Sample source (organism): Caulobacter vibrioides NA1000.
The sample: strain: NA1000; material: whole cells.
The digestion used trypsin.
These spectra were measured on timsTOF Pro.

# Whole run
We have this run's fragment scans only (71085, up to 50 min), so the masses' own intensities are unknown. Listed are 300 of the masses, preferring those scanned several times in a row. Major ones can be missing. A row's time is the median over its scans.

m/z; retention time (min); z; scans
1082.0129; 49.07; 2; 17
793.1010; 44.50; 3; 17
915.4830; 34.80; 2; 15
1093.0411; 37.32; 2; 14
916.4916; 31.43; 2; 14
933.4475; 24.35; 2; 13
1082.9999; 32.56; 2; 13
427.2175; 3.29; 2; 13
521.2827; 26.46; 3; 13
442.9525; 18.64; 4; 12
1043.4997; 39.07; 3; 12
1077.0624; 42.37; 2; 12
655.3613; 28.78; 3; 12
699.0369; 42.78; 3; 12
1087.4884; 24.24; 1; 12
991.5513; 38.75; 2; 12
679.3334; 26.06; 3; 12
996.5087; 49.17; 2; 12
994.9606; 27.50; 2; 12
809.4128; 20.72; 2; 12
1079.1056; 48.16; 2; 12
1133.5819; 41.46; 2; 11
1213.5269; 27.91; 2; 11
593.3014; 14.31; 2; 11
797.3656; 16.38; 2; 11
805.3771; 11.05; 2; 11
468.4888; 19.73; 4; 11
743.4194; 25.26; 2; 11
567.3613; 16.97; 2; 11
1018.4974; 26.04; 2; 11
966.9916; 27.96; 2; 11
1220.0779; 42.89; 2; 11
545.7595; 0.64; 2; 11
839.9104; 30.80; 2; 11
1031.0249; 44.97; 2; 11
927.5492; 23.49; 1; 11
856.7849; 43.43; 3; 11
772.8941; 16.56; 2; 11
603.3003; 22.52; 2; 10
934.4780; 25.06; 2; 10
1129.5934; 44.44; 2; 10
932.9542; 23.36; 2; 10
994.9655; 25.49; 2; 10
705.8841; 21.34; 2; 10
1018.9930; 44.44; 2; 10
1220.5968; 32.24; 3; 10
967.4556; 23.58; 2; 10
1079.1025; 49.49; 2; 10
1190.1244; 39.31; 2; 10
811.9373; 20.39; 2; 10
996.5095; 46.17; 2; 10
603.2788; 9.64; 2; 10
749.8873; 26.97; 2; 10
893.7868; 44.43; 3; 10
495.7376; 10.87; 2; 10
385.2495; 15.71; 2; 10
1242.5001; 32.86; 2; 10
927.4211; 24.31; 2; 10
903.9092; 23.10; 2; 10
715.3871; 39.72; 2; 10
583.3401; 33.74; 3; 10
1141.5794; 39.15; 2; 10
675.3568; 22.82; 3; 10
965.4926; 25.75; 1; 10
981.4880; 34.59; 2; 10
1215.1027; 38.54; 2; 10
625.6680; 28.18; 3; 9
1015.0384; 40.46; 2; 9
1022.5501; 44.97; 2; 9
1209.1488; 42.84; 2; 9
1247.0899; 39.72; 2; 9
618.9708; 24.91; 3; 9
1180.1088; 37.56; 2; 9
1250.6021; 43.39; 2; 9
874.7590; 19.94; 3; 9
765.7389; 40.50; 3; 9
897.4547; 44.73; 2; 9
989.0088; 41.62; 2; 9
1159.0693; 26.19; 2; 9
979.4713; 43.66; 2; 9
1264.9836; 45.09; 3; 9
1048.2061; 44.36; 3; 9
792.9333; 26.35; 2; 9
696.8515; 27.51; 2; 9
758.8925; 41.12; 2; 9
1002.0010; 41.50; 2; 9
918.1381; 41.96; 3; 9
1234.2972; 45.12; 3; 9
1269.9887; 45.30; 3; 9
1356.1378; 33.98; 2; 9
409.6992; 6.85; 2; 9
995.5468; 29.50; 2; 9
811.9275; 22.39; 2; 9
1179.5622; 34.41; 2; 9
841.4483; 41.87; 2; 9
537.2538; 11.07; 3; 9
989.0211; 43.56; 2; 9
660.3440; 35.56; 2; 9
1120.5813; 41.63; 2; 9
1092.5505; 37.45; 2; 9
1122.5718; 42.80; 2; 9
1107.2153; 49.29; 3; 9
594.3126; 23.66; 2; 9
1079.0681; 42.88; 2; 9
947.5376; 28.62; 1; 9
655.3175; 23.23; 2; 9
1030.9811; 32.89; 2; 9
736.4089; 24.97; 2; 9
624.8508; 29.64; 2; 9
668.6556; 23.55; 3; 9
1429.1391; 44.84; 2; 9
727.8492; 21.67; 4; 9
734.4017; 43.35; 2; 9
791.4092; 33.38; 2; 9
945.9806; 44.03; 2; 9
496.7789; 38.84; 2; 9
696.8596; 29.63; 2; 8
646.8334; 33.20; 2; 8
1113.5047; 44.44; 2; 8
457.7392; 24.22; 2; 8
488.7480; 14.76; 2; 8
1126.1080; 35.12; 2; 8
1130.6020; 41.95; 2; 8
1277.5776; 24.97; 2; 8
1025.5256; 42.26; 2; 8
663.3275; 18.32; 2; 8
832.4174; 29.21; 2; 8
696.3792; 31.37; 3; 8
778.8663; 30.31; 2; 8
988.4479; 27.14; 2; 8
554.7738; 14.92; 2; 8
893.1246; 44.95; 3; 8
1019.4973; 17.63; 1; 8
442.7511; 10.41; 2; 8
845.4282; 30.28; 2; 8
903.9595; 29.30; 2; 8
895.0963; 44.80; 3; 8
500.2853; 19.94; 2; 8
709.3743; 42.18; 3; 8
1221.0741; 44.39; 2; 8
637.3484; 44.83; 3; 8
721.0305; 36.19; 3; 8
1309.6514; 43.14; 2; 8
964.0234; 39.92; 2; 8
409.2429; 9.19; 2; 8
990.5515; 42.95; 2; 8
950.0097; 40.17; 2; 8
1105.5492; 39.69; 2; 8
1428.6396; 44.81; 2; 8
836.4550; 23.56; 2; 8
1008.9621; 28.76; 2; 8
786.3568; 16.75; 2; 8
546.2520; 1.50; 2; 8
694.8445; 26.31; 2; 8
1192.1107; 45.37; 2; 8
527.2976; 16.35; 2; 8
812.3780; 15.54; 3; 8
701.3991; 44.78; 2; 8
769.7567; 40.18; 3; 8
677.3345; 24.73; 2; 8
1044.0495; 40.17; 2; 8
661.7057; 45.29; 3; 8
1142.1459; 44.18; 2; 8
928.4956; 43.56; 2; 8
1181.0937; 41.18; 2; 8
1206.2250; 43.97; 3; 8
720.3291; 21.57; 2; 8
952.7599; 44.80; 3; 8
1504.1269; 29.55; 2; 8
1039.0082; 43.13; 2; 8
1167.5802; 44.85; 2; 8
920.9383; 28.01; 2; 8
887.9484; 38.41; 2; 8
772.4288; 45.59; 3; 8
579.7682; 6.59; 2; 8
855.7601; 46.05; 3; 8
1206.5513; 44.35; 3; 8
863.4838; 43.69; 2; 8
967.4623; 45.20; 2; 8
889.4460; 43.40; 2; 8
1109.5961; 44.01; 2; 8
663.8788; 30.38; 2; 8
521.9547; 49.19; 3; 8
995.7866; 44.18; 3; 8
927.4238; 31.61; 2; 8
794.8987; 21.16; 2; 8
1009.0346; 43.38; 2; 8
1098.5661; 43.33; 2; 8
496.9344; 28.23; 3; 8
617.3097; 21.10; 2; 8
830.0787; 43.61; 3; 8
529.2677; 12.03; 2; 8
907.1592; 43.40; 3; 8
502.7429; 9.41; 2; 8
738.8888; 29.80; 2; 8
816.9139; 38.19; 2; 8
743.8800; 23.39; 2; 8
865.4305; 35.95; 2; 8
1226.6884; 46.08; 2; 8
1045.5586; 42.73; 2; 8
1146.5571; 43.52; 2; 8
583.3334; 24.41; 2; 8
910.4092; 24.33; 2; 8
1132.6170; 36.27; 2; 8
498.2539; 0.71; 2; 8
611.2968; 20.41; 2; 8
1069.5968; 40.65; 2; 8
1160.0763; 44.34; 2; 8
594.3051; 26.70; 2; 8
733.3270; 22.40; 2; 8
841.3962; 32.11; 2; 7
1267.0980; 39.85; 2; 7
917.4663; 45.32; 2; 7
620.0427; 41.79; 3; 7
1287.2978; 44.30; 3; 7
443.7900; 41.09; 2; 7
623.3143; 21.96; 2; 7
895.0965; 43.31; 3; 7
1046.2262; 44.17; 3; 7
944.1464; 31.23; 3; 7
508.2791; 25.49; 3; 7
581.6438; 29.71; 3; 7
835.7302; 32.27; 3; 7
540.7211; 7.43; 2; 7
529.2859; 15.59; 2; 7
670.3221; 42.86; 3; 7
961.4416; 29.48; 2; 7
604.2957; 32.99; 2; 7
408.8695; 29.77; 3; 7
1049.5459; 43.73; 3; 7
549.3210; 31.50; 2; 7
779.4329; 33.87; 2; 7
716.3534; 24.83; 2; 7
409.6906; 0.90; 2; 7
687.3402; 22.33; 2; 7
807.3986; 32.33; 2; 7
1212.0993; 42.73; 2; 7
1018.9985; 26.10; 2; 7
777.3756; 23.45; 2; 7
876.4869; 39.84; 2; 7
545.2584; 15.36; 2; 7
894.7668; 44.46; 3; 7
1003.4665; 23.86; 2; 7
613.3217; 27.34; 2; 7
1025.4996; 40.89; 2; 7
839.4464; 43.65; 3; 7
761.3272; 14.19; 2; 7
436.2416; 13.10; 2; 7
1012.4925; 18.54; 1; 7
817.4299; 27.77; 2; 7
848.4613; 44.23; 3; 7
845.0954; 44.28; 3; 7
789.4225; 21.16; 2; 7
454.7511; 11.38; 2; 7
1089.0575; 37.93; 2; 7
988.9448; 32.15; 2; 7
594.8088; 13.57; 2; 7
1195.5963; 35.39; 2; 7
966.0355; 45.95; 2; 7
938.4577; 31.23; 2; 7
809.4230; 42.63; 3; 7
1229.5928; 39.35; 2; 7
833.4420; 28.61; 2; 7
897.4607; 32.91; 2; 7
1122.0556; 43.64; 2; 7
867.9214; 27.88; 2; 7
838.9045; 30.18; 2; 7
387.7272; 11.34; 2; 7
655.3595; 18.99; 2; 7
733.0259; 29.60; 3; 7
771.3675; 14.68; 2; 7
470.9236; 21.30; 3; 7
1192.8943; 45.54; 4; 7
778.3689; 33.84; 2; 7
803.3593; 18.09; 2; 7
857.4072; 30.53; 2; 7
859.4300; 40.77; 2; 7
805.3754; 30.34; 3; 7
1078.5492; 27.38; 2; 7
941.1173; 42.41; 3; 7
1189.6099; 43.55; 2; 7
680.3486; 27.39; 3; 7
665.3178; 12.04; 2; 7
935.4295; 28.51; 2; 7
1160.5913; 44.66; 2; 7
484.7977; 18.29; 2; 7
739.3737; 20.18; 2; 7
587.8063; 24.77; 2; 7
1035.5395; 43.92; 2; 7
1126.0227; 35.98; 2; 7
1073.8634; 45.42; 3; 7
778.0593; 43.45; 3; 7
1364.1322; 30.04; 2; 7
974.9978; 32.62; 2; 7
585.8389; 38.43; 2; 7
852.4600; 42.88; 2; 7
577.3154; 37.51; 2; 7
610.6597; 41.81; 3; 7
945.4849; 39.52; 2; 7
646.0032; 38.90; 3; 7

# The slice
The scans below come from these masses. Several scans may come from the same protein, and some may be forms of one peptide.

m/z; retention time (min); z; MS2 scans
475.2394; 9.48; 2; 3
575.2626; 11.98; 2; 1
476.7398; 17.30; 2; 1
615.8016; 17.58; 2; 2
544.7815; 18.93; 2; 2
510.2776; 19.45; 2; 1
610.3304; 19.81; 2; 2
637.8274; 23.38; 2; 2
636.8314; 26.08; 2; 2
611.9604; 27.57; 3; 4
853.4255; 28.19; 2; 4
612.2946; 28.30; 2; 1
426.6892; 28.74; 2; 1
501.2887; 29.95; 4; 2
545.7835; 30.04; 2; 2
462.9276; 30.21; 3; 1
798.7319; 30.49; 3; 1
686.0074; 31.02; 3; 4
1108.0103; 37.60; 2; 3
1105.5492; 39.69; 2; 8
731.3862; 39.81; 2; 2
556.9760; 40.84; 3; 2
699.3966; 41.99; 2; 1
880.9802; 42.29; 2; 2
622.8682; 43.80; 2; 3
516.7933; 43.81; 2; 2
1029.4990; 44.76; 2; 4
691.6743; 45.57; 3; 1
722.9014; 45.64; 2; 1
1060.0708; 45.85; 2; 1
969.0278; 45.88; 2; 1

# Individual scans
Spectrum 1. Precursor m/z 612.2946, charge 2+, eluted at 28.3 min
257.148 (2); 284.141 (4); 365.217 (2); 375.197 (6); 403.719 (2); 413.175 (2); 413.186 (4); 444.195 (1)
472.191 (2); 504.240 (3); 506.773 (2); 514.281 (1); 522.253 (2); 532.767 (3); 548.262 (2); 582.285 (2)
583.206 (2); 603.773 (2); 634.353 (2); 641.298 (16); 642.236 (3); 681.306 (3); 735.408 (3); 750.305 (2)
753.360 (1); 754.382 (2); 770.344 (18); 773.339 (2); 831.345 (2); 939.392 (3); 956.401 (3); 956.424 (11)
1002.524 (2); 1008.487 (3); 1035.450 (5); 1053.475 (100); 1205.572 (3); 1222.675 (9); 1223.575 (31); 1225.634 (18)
Identified fragments: 375.197 = y3 +AER, 504.240 = y4 +E, 641.298 = y5 +H, 770.344 = y6 +E, 956.424 = y7 +W, 1053.475 = y8 +P, 939.392 = y7-NH3, 1035.450 = y8-H2O, 603.773 = precursor-NH3++, 1223.575 = precursor, 284.141 = int(PW)
Likeliest peptide: GLPWEHEAER (99%)

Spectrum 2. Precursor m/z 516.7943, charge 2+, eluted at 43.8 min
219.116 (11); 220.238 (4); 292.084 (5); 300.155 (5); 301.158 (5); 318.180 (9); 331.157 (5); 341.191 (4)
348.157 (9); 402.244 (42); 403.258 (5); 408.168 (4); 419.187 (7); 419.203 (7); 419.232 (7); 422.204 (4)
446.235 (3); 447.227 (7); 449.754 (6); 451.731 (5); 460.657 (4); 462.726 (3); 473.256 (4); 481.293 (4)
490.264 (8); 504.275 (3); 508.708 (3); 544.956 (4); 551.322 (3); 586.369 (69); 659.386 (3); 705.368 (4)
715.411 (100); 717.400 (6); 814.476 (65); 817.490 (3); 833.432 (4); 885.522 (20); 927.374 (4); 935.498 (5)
Identified fragments: 402.244 = y4, 586.369 = y6 +AI, 715.411 = y7 +E, 814.476 = y8 +V, 885.522 = y9 +A, 219.116 = b2 +FA, 318.180 = b3 +V, 447.227 = b4 +E, 419.232 = a4, 300.155 = int(AVE)
Likeliest peptide: FAVEAIGLGR (99%)

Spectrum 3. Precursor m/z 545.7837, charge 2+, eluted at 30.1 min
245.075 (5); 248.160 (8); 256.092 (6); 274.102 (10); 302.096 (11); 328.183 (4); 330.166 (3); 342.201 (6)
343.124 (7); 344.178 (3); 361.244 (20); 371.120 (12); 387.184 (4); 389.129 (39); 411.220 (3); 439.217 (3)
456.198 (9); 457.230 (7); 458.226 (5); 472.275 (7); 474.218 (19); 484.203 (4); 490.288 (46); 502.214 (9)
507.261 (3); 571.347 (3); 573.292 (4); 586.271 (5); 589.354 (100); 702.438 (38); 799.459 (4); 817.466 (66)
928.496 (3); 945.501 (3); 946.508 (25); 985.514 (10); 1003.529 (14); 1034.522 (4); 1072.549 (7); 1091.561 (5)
Identified fragments: 248.160 = y2 +TK, 361.244 = y3 +L, 490.288 = y4 +E, 589.354 = y5 +V, 702.438 = y6 +I, 817.466 = y7 +D, 946.508 = y8 +E, 1003.529 = y9 +G, 274.102 = b3 +SGE, 389.129 = b4 +D, 502.214 = b5 +I, 472.275 = y4-H2O, 571.347 = y5-H2O, 799.459 = y7-H2O, 928.496 = y8-H2O, 985.514 = y9-H2O, 256.092 = b3-H2O, 371.120 = b4-H2O, 484.203 = b5-H2O, 474.218 = a5, 245.075 = int(ED), 302.096 = int(GED), 328.183 = int(DIV), 342.201 = int(IVE), 344.178 = int(ELT), 457.230 = int(EDIV)
Likeliest peptide: SGEDIVELTK (99%)

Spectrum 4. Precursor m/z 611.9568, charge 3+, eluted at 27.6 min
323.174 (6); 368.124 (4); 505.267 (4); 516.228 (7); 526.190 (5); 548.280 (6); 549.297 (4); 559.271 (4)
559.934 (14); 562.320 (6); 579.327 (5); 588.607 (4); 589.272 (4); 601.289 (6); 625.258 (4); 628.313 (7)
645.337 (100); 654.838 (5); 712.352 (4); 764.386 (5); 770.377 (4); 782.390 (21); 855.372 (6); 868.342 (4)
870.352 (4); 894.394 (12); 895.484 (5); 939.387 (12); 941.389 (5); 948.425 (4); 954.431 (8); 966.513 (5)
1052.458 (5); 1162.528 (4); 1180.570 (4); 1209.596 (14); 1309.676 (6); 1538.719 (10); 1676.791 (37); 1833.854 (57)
Identified fragments: 548.280 = y4, 645.337 = y5 +P, 323.174 = y5++, 782.390 = y6 +H, 895.484 = y7 +L, 966.513 = y8 +A, 1209.596 = y11 +GGE, 654.838 = y12++ +V, 712.352 = y13++ +D, 1538.719 = y14 +D, 526.190 = b5, 625.258 = b6 +V, 868.342 = b9 +GGE, 939.387 = b10 +A, 1052.458 = b11 +L, 628.313 = y5-NH3, 764.386 = y6-H2O, 1833.854 = precursor
Likeliest peptide: ASHDDVGGEALHPMLER (99%)

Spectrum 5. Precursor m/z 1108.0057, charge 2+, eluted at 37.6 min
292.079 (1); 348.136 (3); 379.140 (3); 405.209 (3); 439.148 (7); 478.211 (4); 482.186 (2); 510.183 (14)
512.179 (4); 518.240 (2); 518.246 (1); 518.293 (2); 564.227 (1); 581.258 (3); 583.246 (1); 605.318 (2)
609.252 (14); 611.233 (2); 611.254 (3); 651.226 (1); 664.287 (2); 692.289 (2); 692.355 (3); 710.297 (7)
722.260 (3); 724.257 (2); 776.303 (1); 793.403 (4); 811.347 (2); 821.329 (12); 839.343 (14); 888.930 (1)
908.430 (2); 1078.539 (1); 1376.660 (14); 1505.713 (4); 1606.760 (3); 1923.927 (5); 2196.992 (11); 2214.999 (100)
Identified fragments: 405.209 = y3 +ETR, 518.293 = y4 +L, 605.318 = y5 +S, 692.355 = y6 +S, 793.403 = y7 +T, 908.430 = y8 +D, 1078.539 = y10 +GL, 1376.660 = y13 +PNS, 1505.713 = y14 +E, 1606.760 = y15 +T, 888.930 = y17++ +AV, 1923.927 = y18 +F, 292.079 = b2 +MC(+57.02), 439.148 = b3 +F, 510.183 = b4 +A, 609.252 = b5 +V, 710.297 = b6 +T, 839.343 = b7 +E, 692.289 = b6-H2O, 821.329 = b7-H2O, 482.186 = a4, 581.258 = a5, 811.347 = a7, 2214.999 = precursor, 379.140 = int(C(+57.02)FA), 478.211 = int(C(+57.02)FAV)
Likeliest peptide: MC(+57.02)FAVTEPNSGLDTSSLETR (99%)

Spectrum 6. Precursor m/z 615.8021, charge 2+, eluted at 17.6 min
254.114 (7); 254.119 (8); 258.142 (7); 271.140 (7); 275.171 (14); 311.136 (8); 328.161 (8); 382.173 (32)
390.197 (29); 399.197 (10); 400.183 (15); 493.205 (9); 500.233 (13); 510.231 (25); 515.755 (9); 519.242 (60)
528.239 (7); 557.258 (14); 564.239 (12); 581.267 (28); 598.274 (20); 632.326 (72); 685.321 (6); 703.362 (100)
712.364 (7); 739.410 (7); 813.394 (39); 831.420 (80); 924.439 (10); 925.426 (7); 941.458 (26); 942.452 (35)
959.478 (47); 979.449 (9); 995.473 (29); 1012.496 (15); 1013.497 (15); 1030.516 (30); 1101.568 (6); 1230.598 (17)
Identified fragments: 275.171 = y2 +QK, 390.197 = y3 +D, 519.242 = y4 +E, 632.326 = y5 +L, 703.362 = y6 +A, 831.420 = y7 +Q, 959.478 = y8 +Q, 1030.516 = y9 +A, 515.755 = y9++, 400.183 = b4, 528.239 = b5 +Q, 712.364 = b7 +AL, 258.142 = y2-NH3, 941.458 = y8-H2O, 942.452 = y8-NH3, 1012.496 = y9-H2O, 1013.497 = y9-NH3, 254.114 = b3-H2O, 382.173 = b4-H2O, 510.231 = b5-H2O, 581.267 = b6-H2O, 1230.598 = precursor, 271.140 = int(AAQ), 328.161 = int(AQQ), 399.197 = int(AAQQ)
Likeliest peptide: EAAQQALEDQK (99%)

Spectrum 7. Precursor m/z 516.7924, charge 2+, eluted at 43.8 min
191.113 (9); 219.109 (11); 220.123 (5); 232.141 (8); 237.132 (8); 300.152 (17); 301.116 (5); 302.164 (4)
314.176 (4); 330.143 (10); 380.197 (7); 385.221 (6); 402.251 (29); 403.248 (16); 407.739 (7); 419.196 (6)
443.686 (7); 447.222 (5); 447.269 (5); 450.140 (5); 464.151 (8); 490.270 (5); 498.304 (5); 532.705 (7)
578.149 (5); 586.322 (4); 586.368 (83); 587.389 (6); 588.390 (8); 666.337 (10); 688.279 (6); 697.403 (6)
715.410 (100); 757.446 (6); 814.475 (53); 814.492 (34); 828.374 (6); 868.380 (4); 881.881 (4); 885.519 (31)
The same precursor as scan 2 and at about the same time. The peaks in common include that scan's b2, b4, y4, y6, y7, y8 and y9.
Identified fragments: 232.141 = y2 +GR, 402.251 = y4 +GL, 586.368 = y6 +AI, 715.410 = y7 +E, 814.475 = y8 +V, 407.739 = y8++, 885.519 = y9 +A, 219.109 = b2 +FA, 447.222 = b4 +VE, 385.221 = y4-NH3, 498.304 = y5-NH3, 697.403 = y7-H2O
Likeliest peptide: FAVEAIGLGR (99%)

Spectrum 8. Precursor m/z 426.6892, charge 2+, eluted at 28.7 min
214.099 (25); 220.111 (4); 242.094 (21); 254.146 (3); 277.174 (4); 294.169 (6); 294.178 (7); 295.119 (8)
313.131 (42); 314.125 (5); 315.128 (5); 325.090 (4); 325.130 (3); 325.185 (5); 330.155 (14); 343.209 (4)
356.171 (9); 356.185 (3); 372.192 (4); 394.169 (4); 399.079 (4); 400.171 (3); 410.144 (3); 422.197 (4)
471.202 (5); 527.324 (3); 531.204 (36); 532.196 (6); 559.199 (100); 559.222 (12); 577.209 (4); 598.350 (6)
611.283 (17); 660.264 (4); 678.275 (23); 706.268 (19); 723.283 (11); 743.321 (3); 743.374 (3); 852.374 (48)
Identified fragments: no ion series assigned
Likeliest peptide: no reliable match

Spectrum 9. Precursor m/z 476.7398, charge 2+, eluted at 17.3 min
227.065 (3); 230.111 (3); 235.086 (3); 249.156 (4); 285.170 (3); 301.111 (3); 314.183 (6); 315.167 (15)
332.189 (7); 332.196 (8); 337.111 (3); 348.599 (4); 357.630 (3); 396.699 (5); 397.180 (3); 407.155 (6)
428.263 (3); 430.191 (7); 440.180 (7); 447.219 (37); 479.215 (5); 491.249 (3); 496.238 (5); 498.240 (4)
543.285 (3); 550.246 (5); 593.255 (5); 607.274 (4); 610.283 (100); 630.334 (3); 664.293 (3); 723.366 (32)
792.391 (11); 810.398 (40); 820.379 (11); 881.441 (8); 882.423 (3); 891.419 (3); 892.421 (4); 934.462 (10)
Identified fragments: 332.196 = y3 +QGK, 447.219 = y4 +D, 610.283 = y5 +Y, 723.366 = y6 +L, 810.398 = y7 +S, 881.441 = y8 +A, 230.111 = b3 +AAS, 314.183 = y3-H2O, 315.167 = y3-NH3, 430.191 = y4-NH3, 593.255 = y5-NH3, 792.391 = y7-H2O, 396.699 = y7-H2O++, 407.155 = int(YDQ), 479.215 = int(SLYD)
Likeliest peptide: AASLYDQGK (99%)

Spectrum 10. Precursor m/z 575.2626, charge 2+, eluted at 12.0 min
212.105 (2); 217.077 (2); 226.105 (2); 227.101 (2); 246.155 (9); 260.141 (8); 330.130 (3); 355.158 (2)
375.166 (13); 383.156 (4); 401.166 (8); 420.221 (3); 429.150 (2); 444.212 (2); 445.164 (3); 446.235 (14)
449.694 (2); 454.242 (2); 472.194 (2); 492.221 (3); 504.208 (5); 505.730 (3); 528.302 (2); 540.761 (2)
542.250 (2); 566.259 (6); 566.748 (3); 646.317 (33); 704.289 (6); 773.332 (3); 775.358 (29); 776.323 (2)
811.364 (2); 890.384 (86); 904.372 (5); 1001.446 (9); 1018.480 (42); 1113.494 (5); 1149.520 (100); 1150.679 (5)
Identified fragments: no ion series assigned
Likeliest peptide: no confident match

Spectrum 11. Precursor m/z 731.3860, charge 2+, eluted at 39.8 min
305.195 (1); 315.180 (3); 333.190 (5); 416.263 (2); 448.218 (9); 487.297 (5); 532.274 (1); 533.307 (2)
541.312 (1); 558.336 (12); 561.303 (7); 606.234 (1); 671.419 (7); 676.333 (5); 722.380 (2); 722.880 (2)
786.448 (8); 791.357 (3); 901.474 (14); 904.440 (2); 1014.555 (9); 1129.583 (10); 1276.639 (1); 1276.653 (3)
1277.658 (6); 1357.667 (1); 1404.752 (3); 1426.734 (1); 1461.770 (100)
Identified fragments: 416.263 = y3 +QLR, 487.297 = y4 +A, 558.336 = y5 +A, 671.419 = y6 +L, 786.448 = y7 +D, 901.474 = y8 +D, 1014.555 = y9 +L, 1129.583 = y10 +D, 1276.653 = y11 +F, 1404.752 = y12 +K, 333.190 = b3 +GKF, 448.218 = b4 +D, 561.303 = b5 +L, 676.333 = b6 +D, 791.357 = b7 +D, 904.440 = b8 +L, 541.312 = y5-NH3, 315.180 = b3-H2O, 305.195 = a3, 533.307 = a5, 722.380 = precursor-H2O++, 722.880 = precursor-NH3++, 1461.770 = precursor
Likeliest peptide: GKFDLDDLAAQLR (99%)

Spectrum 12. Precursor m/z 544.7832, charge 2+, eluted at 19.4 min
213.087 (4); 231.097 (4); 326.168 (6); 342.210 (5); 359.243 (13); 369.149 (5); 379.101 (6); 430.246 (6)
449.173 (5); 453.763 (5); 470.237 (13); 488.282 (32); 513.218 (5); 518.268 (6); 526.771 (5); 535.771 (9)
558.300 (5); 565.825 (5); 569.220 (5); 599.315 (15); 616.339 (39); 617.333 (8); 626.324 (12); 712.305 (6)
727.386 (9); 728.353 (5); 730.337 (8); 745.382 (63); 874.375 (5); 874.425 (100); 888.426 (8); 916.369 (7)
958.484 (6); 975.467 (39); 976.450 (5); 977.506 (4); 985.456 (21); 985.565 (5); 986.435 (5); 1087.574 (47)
Identified fragments: 359.243 = y3 +AIR, 488.282 = y4 +E, 616.339 = y5 +Q, 745.382 = y6 +E, 874.425 = y7 +E, 975.467 = y8 +T, 342.210 = y3-NH3, 599.315 = y5-NH3, 728.353 = y6-NH3, 326.168 = b3-H2O, 213.087 = int(TE-H2O), 231.097 = int(TE)
Likeliest peptide: LTEEQEAIR (99%)

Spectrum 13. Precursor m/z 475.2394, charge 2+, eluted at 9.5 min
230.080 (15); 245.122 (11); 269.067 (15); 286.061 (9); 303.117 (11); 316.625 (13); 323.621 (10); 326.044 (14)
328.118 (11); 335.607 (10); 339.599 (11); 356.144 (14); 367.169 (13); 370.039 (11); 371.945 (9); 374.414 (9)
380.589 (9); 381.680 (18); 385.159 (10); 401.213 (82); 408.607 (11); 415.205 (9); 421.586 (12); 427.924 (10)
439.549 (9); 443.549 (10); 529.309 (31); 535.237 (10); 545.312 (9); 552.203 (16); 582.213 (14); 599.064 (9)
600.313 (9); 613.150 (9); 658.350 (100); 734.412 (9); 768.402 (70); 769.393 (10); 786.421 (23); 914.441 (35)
Identified fragments: 401.213 = y3 +PER, 529.309 = y4 +K, 658.350 = y5 +E, 786.421 = y6 +Q, 768.402 = y6-H2O, 769.393 = y6-NH3
Likeliest peptide: YQEKPER (99%)

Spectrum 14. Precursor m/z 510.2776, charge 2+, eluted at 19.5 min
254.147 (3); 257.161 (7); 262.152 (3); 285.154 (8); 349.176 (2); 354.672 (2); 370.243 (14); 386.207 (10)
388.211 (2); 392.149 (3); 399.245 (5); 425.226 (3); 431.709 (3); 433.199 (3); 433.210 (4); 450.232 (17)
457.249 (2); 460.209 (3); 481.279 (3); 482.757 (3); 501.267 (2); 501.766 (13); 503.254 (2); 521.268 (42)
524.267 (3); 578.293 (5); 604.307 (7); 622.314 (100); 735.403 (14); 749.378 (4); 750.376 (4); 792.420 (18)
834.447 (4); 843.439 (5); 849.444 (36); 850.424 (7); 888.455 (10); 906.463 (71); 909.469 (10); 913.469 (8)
Identified fragments: 262.152 = y2 +SR, 450.232 = y4 +TS, 521.268 = y5 +A, 622.314 = y6 +T, 735.403 = y7 +L, 792.420 = y8 +G, 849.444 = y9 +G, 425.226 = y9++, 906.463 = y10 +G, 285.154 = b4, 433.199 = y4-NH3, 503.254 = y5-H2O, 604.307 = y6-H2O, 888.455 = y10-H2O, 481.279 = b6-H2O, 257.161 = a4, 501.267 = precursor-H2O++, 501.766 = precursor-NH3++
Likeliest peptide: IGGGLTATSSR (99%)

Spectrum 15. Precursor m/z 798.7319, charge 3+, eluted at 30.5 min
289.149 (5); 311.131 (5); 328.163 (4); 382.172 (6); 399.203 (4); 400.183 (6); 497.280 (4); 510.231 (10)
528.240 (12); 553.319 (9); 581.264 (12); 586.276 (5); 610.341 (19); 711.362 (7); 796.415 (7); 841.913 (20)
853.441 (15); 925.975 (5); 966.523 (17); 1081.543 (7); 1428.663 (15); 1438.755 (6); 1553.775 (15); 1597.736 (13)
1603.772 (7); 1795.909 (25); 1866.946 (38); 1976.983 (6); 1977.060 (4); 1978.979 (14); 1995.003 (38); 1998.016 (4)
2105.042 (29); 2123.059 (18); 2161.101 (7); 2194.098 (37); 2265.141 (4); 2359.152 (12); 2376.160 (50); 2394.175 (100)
Against scan 6, this peptide measures about 1163.58 Da heavier. The peaks in common include scan 6's b4 and b5. Shifted by that mass: scan 6's y2 to 1438.755 (y12 here), y3 to 1553.775 (y13 here), y5 to 1795.909 (y15 here), y6 to 1866.946 (y16 here), y7 to 1995.003 (y17 here).
Identified fragments: 553.319 = y4, 610.341 = y5 +G, 796.415 = y6 +W, 853.441 = y7 +G, 966.523 = y8 +I, 1081.543 = y9 +D, 1438.755 = y12 +QKT, 1553.775 = y13 +D, 841.913 = y14++ +E, 1795.909 = y15 +L, 1866.946 = y16 +A, 1995.003 = y17 +Q, 2123.059 = y18 +Q, 2194.098 = y19 +A, 2265.141 = y20 +A, 400.183 = b4, 528.240 = b5 +Q, 1428.663 = b13, 711.362 = y12-NH3++, 1976.983 = y17-H2O, 2105.042 = y18-H2O, 382.172 = b4-H2O, 510.231 = b5-H2O, 581.264 = b6-H2O, 2394.175 = precursor, 328.163 = int(AQQ)
Likeliest peptide: EAAQQALEDQKTDIGWGHQIR (99%)

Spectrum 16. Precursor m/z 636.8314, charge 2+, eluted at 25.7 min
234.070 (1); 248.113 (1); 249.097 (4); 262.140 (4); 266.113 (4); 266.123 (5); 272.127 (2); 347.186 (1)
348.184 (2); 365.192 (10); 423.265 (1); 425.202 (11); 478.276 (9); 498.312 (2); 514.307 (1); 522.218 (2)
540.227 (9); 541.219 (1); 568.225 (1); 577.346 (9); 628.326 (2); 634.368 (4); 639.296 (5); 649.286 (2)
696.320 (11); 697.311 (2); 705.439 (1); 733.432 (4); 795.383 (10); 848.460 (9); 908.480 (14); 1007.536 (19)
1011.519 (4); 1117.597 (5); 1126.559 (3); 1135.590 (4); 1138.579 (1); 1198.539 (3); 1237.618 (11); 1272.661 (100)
Identified fragments: 262.140 = y2 +DK, 425.202 = y3 +Y, 540.227 = y4 +D, 639.296 = y5 +V, 696.320 = y6 +G, 795.383 = y7 +V, 908.480 = y8 +L, 1007.536 = y9 +V, 1135.590 = y10 +Q, 266.123 = b2 +HQ, 365.192 = b3 +V, 478.276 = b4 +L, 577.346 = b5 +V, 634.368 = b6 +G, 733.432 = b7 +V, 848.460 = b8 +D, 1011.519 = b9 +Y, 1126.559 = b10 +D, 522.218 = y4-H2O, 1117.597 = y10-H2O, 248.113 = b2-H2O, 249.097 = b2-NH3, 347.186 = b3-H2O, 705.439 = a7, 628.326 = precursor-NH3++, 1272.661 = precursor
Likeliest peptide: HQVLVGVDYDK (99%)

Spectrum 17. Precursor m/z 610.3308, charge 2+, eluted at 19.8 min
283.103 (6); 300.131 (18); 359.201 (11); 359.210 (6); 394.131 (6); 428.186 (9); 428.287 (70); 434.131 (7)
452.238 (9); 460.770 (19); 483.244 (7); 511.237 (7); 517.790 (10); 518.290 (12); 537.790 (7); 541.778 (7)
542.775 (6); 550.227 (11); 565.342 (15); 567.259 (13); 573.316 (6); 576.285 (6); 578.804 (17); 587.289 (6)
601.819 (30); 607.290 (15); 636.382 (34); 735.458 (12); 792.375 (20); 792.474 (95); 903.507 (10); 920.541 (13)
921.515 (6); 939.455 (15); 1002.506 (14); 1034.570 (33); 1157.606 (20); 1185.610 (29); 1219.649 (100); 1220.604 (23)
Identified fragments: 428.287 = y4, 565.342 = y5 +H, 636.382 = y6 +A, 735.458 = y7 +V, 792.474 = y8 +G, 920.541 = y9 +Q, 460.770 = y9++, 1034.570 = y10 +N, 517.790 = y10++, 300.131 = b3 +GQN, 428.186 = b4 +Q, 792.375 = b8, 1002.506 = b10 +PL, 903.507 = y9-NH3, 283.103 = b3-NH3, 601.819 = precursor-NH3++, 1219.649 = precursor, 518.290 = y10++ isotope
Likeliest peptide: GQNQGVAHPLAK (99%)

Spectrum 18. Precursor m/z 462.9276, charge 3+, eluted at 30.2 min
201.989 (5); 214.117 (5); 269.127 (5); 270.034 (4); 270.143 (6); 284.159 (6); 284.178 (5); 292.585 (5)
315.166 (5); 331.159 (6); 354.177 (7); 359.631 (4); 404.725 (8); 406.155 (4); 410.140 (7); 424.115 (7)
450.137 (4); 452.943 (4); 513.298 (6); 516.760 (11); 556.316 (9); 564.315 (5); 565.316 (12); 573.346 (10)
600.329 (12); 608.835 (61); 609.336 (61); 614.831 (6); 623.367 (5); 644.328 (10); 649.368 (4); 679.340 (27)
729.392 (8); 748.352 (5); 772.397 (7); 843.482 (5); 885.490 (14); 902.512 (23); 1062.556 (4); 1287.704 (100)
Identified fragments: 573.346 = y4, 902.512 = y7 +LTD, 565.316 = y9++ +NI, 608.835 = y10++ +S, 1287.704 = y11 +A, 556.316 = y4-NH3, 772.397 = y6-NH3, 885.490 = y7-NH3, 600.329 = y10-NH3++, 354.177 = b4-H2O, 315.166 = int(SNI), 609.336 = y10++ isotope
Likeliest peptide: VASNILTDRLER (90%)

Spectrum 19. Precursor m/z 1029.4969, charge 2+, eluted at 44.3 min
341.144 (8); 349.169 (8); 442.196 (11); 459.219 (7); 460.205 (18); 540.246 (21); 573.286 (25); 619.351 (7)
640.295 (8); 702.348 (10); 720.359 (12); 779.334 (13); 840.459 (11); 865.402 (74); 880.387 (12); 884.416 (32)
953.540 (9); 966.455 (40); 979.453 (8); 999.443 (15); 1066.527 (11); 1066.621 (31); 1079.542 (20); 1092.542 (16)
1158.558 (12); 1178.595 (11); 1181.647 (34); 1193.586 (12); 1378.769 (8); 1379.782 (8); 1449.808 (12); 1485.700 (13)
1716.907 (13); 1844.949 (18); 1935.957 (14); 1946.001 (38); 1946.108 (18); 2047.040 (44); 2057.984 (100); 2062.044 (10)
Identified fragments: 540.246 = y4, 865.402 = y7 +PEV, 966.455 = y8 +T, 1079.542 = y9 +L, 1178.595 = y10 +V, 1485.700 = y12 +FC(+57.02), 460.205 = b5, 573.286 = b6 +I, 720.359 = b7 +F, 880.387 = b8 +C(+57.02), 979.453 = b9 +V, 1092.542 = b10 +L, 1193.586 = b11 +T, 884.416 = y15-NH3++, 442.196 = b5-H2O, 702.348 = b7-H2O, 2057.984 = precursor
Likeliest peptide: TTAGEIFC(+57.02)VLTPEVSDYR (90%)

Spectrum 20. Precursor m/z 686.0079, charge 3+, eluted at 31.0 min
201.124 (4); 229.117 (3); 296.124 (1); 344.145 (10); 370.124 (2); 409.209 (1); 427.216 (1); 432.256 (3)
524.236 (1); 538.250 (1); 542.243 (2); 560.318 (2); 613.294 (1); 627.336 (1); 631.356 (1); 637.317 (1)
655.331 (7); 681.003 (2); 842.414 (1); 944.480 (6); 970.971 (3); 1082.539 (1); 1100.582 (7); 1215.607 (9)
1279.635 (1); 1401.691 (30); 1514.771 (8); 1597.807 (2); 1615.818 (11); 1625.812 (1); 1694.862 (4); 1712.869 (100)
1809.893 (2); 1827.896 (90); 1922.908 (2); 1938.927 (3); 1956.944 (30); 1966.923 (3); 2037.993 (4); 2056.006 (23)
Identified fragments: 432.256 = y4, 560.318 = y5 +Q, 631.356 = y6 +A, 944.480 = y9 +PSE, 1100.582 = y10 +R, 1215.607 = y11 +D, 1401.691 = y12 +W, 1514.771 = y13 +L, 1615.818 = y14 +T, 1712.869 = y15 +P, 1827.896 = y16 +D, 1956.944 = y17 +E, 229.117 = b2 +VE, 344.145 = b3 +D, 542.243 = b5 +PT, 655.331 = b6 +L, 1597.807 = y14-H2O, 1694.862 = y15-H2O, 1809.893 = y16-H2O, 1938.927 = y17-H2O, 524.236 = b5-H2O, 637.317 = b6-H2O, 201.124 = a2, 627.336 = a6, 2056.006 = precursor, 427.216 = int(DPTL), 613.294 = int(PTLWD)
Likeliest peptide: VEDPTLWDRPSEAQAVSR (99%)

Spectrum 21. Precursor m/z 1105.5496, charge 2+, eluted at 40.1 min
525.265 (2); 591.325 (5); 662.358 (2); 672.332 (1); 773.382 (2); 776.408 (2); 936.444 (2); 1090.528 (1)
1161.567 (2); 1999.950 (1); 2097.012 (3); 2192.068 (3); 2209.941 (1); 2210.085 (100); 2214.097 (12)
Identified fragments: 591.325 = y5, 662.358 = y6 +A, 776.408 = y7 +N, 1090.528 = y10 +DQA, 1161.567 = y11 +A, 1999.950 = y18, 2097.012 = y19 +P, 525.265 = b5, 672.332 = b6 +F, 773.382 = b7 +T, 936.444 = b8 +Y, 2210.085 = precursor
Likeliest peptide: LPQADFTYLADQANAPYGVR (99%)

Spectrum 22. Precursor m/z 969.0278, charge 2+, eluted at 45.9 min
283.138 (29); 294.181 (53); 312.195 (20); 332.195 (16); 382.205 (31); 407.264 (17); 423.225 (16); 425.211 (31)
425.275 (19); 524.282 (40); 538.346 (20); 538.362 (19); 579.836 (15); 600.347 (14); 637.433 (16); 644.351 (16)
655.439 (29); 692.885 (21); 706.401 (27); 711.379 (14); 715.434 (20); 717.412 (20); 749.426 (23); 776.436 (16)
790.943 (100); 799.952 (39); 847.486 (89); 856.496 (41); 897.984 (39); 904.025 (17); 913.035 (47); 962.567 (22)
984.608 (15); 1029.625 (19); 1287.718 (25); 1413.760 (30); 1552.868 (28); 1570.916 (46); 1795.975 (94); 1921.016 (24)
Identified fragments: 715.434 = y7, 984.608 = y10 +VVA, 1413.760 = y13 +WNE, 897.984 = y17++, 425.211 = b5, 524.282 = b6 +V
Likeliest peptide: AAPNAVWNEVVADLVAGLK (90%)

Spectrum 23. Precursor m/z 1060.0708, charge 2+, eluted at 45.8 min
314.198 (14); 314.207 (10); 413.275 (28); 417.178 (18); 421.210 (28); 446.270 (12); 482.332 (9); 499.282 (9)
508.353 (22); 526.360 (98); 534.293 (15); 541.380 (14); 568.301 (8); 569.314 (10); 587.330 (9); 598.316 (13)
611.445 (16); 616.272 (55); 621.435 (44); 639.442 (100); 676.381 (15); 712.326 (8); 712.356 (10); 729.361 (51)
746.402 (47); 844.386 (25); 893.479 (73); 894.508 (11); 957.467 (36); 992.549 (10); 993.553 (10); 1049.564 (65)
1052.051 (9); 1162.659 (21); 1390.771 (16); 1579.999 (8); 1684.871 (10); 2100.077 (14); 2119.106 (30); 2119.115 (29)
Identified fragments: 446.270 = y4, 746.402 = y7 +ATQ, 893.479 = y8 +F, 992.549 = y9 +V, 1049.564 = y10 +G, 1162.659 = y11 +L, 1390.771 = y13 +DI, 417.178 = b4, 616.272 = b6 +QA, 729.361 = b7 +L, 844.386 = b8 +D, 957.467 = b9 +I, 712.326 = b7-NH3, 2119.115 = precursor, 993.553 = y9 isotope
Likeliest peptide: GEMVQALDILGVFATQATVR (90%)

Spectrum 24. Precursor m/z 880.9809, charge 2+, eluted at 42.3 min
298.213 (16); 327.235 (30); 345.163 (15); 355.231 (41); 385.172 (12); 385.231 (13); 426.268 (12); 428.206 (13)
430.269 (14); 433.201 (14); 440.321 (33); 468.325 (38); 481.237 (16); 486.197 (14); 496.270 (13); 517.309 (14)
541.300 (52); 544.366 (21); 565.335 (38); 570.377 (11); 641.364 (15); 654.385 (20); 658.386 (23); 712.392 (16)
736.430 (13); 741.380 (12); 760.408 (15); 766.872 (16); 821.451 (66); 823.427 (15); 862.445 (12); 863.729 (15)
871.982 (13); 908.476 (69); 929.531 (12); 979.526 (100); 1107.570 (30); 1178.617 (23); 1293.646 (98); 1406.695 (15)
Identified fragments: 430.269 = y4, 658.386 = y6 +DL, 821.451 = y7 +Y, 908.476 = y8 +S, 979.526 = y9 +A, 1107.570 = y10 +Q, 1178.617 = y11 +A, 1293.646 = y12 +D, 760.408 = y14++ +LI, 355.231 = b4, 468.325 = b5 +I, 654.385 = b7 +DA, 641.364 = y6-NH3, 565.335 = b6-H2O, 440.321 = a5, 871.982 = precursor-H2O++, 298.213 = int(LAL)
Likeliest peptide: GLALIDAQASYDLGVVR (99%)

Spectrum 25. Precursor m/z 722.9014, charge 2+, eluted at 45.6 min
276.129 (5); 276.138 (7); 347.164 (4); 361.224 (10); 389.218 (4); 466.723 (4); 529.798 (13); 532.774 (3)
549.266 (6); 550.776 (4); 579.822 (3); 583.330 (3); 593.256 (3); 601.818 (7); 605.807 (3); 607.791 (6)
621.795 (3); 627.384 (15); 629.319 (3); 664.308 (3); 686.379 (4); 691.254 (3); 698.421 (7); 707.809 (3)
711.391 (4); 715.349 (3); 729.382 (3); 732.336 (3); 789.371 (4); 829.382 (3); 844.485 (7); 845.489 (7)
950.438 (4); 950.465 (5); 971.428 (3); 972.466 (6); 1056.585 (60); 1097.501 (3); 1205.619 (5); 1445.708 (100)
Identified fragments: 627.384 = y5, 698.421 = y6 +A, 845.489 = y7 +F, 1056.585 = y9 +PN, 276.138 = b3 +FAG, 389.218 = b4 +L, 361.224 = a4
Likeliest peptide: FAGLPNFAPEILR (90%)

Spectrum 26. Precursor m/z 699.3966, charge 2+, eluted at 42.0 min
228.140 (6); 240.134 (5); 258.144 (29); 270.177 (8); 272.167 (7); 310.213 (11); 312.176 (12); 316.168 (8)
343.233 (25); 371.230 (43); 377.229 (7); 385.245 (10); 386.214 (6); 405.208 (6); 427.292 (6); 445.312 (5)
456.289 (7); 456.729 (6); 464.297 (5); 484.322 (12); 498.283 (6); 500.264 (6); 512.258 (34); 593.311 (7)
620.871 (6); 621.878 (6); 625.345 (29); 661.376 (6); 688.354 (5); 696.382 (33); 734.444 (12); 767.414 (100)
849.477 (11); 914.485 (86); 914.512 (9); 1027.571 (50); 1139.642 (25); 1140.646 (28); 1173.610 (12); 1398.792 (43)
Identified fragments: 312.176 = y2 +HR, 512.258 = y4 +AE, 625.345 = y5 +L, 696.382 = y6 +A, 767.414 = y7 +A, 914.485 = y8 +F, 1027.571 = y9 +I, 1140.646 = y10 +L, 258.144 = b3 +TGV, 371.230 = b4 +L, 484.322 = b5 +I, 240.134 = b3-H2O, 343.233 = a4
Likeliest peptide: TGVLIFAALAEHR (99%)

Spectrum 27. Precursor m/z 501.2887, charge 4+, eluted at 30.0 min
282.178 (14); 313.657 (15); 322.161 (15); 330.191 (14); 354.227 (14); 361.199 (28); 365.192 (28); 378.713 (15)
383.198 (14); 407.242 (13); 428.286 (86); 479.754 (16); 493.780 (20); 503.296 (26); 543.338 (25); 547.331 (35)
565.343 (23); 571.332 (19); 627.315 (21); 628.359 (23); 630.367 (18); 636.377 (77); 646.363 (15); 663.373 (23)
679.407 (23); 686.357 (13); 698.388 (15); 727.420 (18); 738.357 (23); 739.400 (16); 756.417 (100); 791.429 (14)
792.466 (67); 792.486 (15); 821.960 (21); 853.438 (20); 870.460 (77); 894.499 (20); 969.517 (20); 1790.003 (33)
Relative to scan 17, this peptide measures about 782.48 Da heavier. The peaks in common include that scan's y4, y5, y6 and y8.
Identified fragments: 428.286 = y4, 565.343 = y5 +H, 636.377 = y6 +A, 792.466 = y8 +GV, 821.960 = y16++, 1790.003 = y17 +F, 630.367 = y18+++ +V, 282.178 = int(PLA), 361.199 = int(FGR), 365.192 = int(GVAH)
Likeliest peptide: IVFGRPIGQNQGVAHPLAK (90%)

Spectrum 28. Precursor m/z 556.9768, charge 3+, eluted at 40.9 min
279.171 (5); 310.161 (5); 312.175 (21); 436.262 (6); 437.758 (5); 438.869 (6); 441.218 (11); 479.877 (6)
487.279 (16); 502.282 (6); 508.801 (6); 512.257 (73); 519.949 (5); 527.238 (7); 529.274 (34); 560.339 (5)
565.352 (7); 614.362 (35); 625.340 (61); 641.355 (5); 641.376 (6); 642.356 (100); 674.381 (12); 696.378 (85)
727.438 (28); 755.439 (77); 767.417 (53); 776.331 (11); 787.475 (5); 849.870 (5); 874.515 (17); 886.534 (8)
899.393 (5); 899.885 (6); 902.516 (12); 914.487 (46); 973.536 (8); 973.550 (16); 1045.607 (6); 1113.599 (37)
Compared with scan 26, this peptide measures about 271.13 Da heavier. The peaks in common include scan 26's y2, y4, y5, y6, y7 and y8. Moved by the same mass: that scan's b3 to 529.274 (b5 here), b4 to 642.356 (b6 here), b5 to 755.439 (b7 here).
Identified fragments: 312.175 = y2 +HR, 441.218 = y3 +E, 512.257 = y4 +A, 625.340 = y5 +L, 696.378 = y6 +A, 767.417 = y7 +A, 914.487 = y8 +F, 529.274 = b5, 642.356 = b6 +L, 755.439 = b7 +I, 902.516 = b8 +F, 973.550 = b9 +A, 487.279 = b9++, 614.362 = a6, 874.515 = a8
Likeliest peptide: DRTGVLIFAALAEHR (99%)

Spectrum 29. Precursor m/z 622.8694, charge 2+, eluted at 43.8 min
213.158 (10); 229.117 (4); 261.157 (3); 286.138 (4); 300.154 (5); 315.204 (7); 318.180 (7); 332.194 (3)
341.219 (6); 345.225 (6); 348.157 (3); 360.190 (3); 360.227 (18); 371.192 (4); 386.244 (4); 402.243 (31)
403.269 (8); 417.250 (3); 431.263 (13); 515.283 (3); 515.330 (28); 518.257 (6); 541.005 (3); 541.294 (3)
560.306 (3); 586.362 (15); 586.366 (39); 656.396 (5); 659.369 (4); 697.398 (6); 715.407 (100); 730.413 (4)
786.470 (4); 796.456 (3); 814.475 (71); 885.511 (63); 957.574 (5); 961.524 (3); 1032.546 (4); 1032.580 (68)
Against scan 2, the neutral mass is about 212.15 Da heavier. Shared peaks include scan 2's y4, y6, y7, y8 and y9. Moved by the same mass: scan 2's b2 to 431.263 (b4 here), b4 to 659.369 (b6 here).
Identified fragments: 345.225 = y3 +LGR, 402.243 = y4 +G, 515.330 = y5 +I, 586.366 = y6 +A, 715.407 = y7 +E, 814.475 = y8 +V, 885.511 = y9 +A, 1032.580 = y10 +F, 213.158 = b2 +VL, 360.227 = b3 +F, 431.263 = b4 +A, 659.369 = b6 +VE, 730.413 = b7 +A, 697.398 = y7-H2O, 796.456 = y8-H2O, 403.269 = a4, 229.117 = int(VE), 261.157 = int(LF), 300.154 = int(AVE), 318.180 = int(FAV), 332.194 = int(LFA), 341.219 = int(IGLG), 371.192 = int(AVEA)
Likeliest peptide: VLFAVEAIGLGR (99%)

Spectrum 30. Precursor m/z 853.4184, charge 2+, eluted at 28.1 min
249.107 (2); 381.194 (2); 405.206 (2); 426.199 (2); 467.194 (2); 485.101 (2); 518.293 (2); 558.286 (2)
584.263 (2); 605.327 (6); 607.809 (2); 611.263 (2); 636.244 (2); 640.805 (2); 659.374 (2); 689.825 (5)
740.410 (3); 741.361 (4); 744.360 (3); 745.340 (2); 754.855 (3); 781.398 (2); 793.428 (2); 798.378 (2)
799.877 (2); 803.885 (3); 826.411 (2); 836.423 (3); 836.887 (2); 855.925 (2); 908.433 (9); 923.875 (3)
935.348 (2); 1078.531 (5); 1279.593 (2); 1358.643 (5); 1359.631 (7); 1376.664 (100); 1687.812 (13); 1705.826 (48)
Relative to scan 5, the neutral mass is about 509.17 Da lighter. The peaks in common include that scan's y3, y4, y5, y8, y10 and y13.
Identified fragments: 405.206 = y3 +ETR, 518.293 = y4 +L, 605.327 = y5 +S, 908.433 = y8 +DTS, 1078.531 = y10 +GL, 1279.593 = y12 +NS, 1376.664 = y13 +P, 803.885 = y15++ +TE, 1358.643 = y13-H2O, 1359.631 = y13-NH3, 744.360 = y14-H2O++, 611.263 = b6-NH3, 1705.826 = precursor, 584.263 = int(PNSGLD)
Likeliest peptide: VTEPNSGLDTSSLETR (99%)

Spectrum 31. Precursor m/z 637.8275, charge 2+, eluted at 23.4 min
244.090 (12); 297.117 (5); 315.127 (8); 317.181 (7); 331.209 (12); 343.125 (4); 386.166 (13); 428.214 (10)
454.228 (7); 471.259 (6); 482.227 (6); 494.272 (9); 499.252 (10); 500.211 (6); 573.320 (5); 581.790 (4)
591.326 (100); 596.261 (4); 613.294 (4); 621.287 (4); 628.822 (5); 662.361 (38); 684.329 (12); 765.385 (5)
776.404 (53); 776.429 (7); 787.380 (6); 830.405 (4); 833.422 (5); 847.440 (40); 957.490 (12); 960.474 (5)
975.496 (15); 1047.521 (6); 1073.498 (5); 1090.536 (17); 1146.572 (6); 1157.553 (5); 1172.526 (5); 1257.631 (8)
Against scan 21, the neutral mass is about 935.44 Da lighter. Recurring here: that scan's y5, y6, y7 and y10.
Identified fragments: 331.209 = y3 +GVR, 494.272 = y4 +Y, 591.326 = y5 +P, 662.361 = y6 +A, 776.404 = y7 +N, 847.440 = y8 +A, 975.496 = y9 +Q, 1090.536 = y10 +D, 428.214 = b4, 499.252 = b5 +A, 613.294 = b6 +N, 684.329 = b7 +A, 1073.498 = y10-NH3, 482.227 = b5-NH3, 596.261 = b6-NH3, 471.259 = a5, 628.822 = precursor-H2O++, 386.166 = int(ADQA)
Likeliest peptide: LADQANAPYGVR (99%)

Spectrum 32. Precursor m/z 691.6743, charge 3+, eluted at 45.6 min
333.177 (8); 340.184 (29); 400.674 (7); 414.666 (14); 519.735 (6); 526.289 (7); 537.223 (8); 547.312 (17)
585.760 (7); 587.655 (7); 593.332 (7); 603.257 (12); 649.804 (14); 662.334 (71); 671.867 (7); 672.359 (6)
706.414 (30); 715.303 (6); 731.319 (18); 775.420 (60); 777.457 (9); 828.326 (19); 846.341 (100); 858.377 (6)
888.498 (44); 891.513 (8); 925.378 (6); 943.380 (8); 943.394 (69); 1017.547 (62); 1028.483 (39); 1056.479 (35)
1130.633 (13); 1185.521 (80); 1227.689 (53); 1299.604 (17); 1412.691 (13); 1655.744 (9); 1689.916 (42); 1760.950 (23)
Identified fragments: 547.312 = y5, 662.334 = y6 +D, 775.420 = y7 +L, 888.498 = y8 +L, 1017.547 = y9 +E, 1130.633 = y10 +I, 1227.689 = y11 +P, 671.867 = y12++ +D, 603.257 = b5, 731.319 = b6 +Q, 846.341 = b7 +D, 943.394 = b8 +P, 1056.479 = b9 +I, 1185.521 = b10 +E, 649.804 = b11++ +L, 1655.744 = b14 +LDE, 828.326 = b7-H2O, 414.666 = b7-H2O++, 925.378 = b8-H2O, 519.735 = b9-H2O++, 1028.483 = a9
Likeliest peptide: MDREAQDPIELLDEIASK (99%)
Apparently also in the isolation window: VHPSLVPLDHPLAQAGGALNALFIEGK/4 at m/z 691.88, with 333.177 = y3, 593.332 = y5, 706.414 = y6, 1689.916 = b17, 1760.950 = b18

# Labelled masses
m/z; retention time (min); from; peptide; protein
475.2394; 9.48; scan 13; YQEKPER; MarR-family transcriptional regulator (A0A0H3CE90)
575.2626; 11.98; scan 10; unknown; -
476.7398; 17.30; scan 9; AASLYDQGK; Acyl-CoA dehydrogenase (A0A0H3CC12)
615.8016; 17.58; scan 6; EAAQQALEDQK; prfB
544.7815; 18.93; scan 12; LTEEQEAIR; Acyl-CoA dehydrogenase (A0A0H3CC12)
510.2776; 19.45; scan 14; IGGGLTATSSR; Ferrichrome-iron receptor (A0A0H3C999)
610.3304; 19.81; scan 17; GQNQGVAHPLAK; Acyl-CoA dehydrogenase (A0A0H3CC12)
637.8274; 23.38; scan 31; LADQANAPYGVR; murI
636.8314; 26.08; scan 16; HQVLVGVDYDK; Ferrichrome-iron receptor (A0A0H3C999)
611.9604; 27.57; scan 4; ASHDDVGGEALHPMLER; MarR-family transcriptional regulator (A0A0H3CE90)
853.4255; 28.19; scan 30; VTEPNSGLDTSSLETR; Acyl-CoA dehydrogenase (A0A0H3CC12)
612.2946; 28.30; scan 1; GLPWEHEAER; murI
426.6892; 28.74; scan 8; unknown; -
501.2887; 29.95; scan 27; IVFGRPIGQNQGVAHPLAK; Acyl-CoA dehydrogenase (A0A0H3CC12)
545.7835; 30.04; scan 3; SGEDIVELTK; murI
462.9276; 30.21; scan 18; VASNILTDRLER; MarR-family transcriptional regulator (A0A0H3CE90)
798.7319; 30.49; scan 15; EAAQQALEDQKTDIGWGHQIR; prfB
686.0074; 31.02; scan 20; VEDPTLWDRPSEAQAVSR; prfB
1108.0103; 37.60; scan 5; MC(+57.02)FAVTEPNSGLDTSSLETR; Acyl-CoA dehydrogenase (A0A0H3CC12)
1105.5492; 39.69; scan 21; LPQADFTYLADQANAPYGVR; murI
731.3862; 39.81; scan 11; GKFDLDDLAAQLR; srp
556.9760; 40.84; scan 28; DRTGVLIFAALAEHR; Repair PSII-family membrane protein (A0A0H3CFA7)
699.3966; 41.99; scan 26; TGVLIFAALAEHR; Repair PSII-family membrane protein (A0A0H3CFA7)
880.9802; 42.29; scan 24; GLALIDAQASYDLGVVR; Ferrichrome-iron receptor (A0A0H3C999)
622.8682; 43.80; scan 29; VLFAVEAIGLGR; Acyl-CoA dehydrogenase (A0A0H3CC12)
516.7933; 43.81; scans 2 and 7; FAVEAIGLGR; Acyl-CoA dehydrogenase (A0A0H3CC12)
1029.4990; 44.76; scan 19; TTAGEIFC(+57.02)VLTPEVSDYR; Repair PSII-family membrane protein (A0A0H3CFA7)
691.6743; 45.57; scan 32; MDREAQDPIELLDEIASK; prfC
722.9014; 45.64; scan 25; FAGLPNFAPEILR; prfC
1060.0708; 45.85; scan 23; GEMVQALDILGVFATQATVR; murI
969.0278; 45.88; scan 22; AAPNAVWNEVVADLVAGLK; Repair PSII-family membrane protein (A0A0H3CFA7)

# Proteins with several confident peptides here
- Scans 1, 3, 21, 23 and 31: 5 peptides of Glutamate racemase (murI, A0A0H3CCL4). These scans cover residues 22-51, 111-120 and 122-141 of its 282 residues.
- Scans 2, 5, 7, 9, 12, 17, 27, 29 and 30: 8 peptides of Acyl-CoA dehydrogenase (CCNA_02413, A0A0H3CC12). These scans cover residues 6-14, 123-142, 247-258, 272-290 and 305-313 of its 387 residues.
- Scans 4, 13 and 18: 3 peptides of MarR-family transcriptional regulator (CCNA_03210, A0A0H3CE90). These scans cover residues 170-186, 219-230 and 242-248 of its 317 residues.
- Scans 6, 15 and 20: 3 peptides of Peptide chain release factor 2 (prfB, B8GWM3). These scans cover residues 36-53 and 299-319 of its 371 residues.
- Scans 14, 16 and 24: 3 peptides of Ferrichrome-iron receptor (CCNA_01856, A0A0H3C999). These scans cover residues 400-410, 653-663 and 675-691 of its 732 residues.
- Scans 19, 22, 26 and 28: 4 peptides of Repair PSII-family membrane protein (CCNA_03570, A0A0H3CFA7). These scans cover residues 19-36, 142-156 and 168-186 of its 229 residues.
- Scans 25 and 32: 2 peptides of Peptide chain release factor 3 (prfC, A0A0H3C769). These scans cover residues 143-160 and 392-404 of its 534 residues.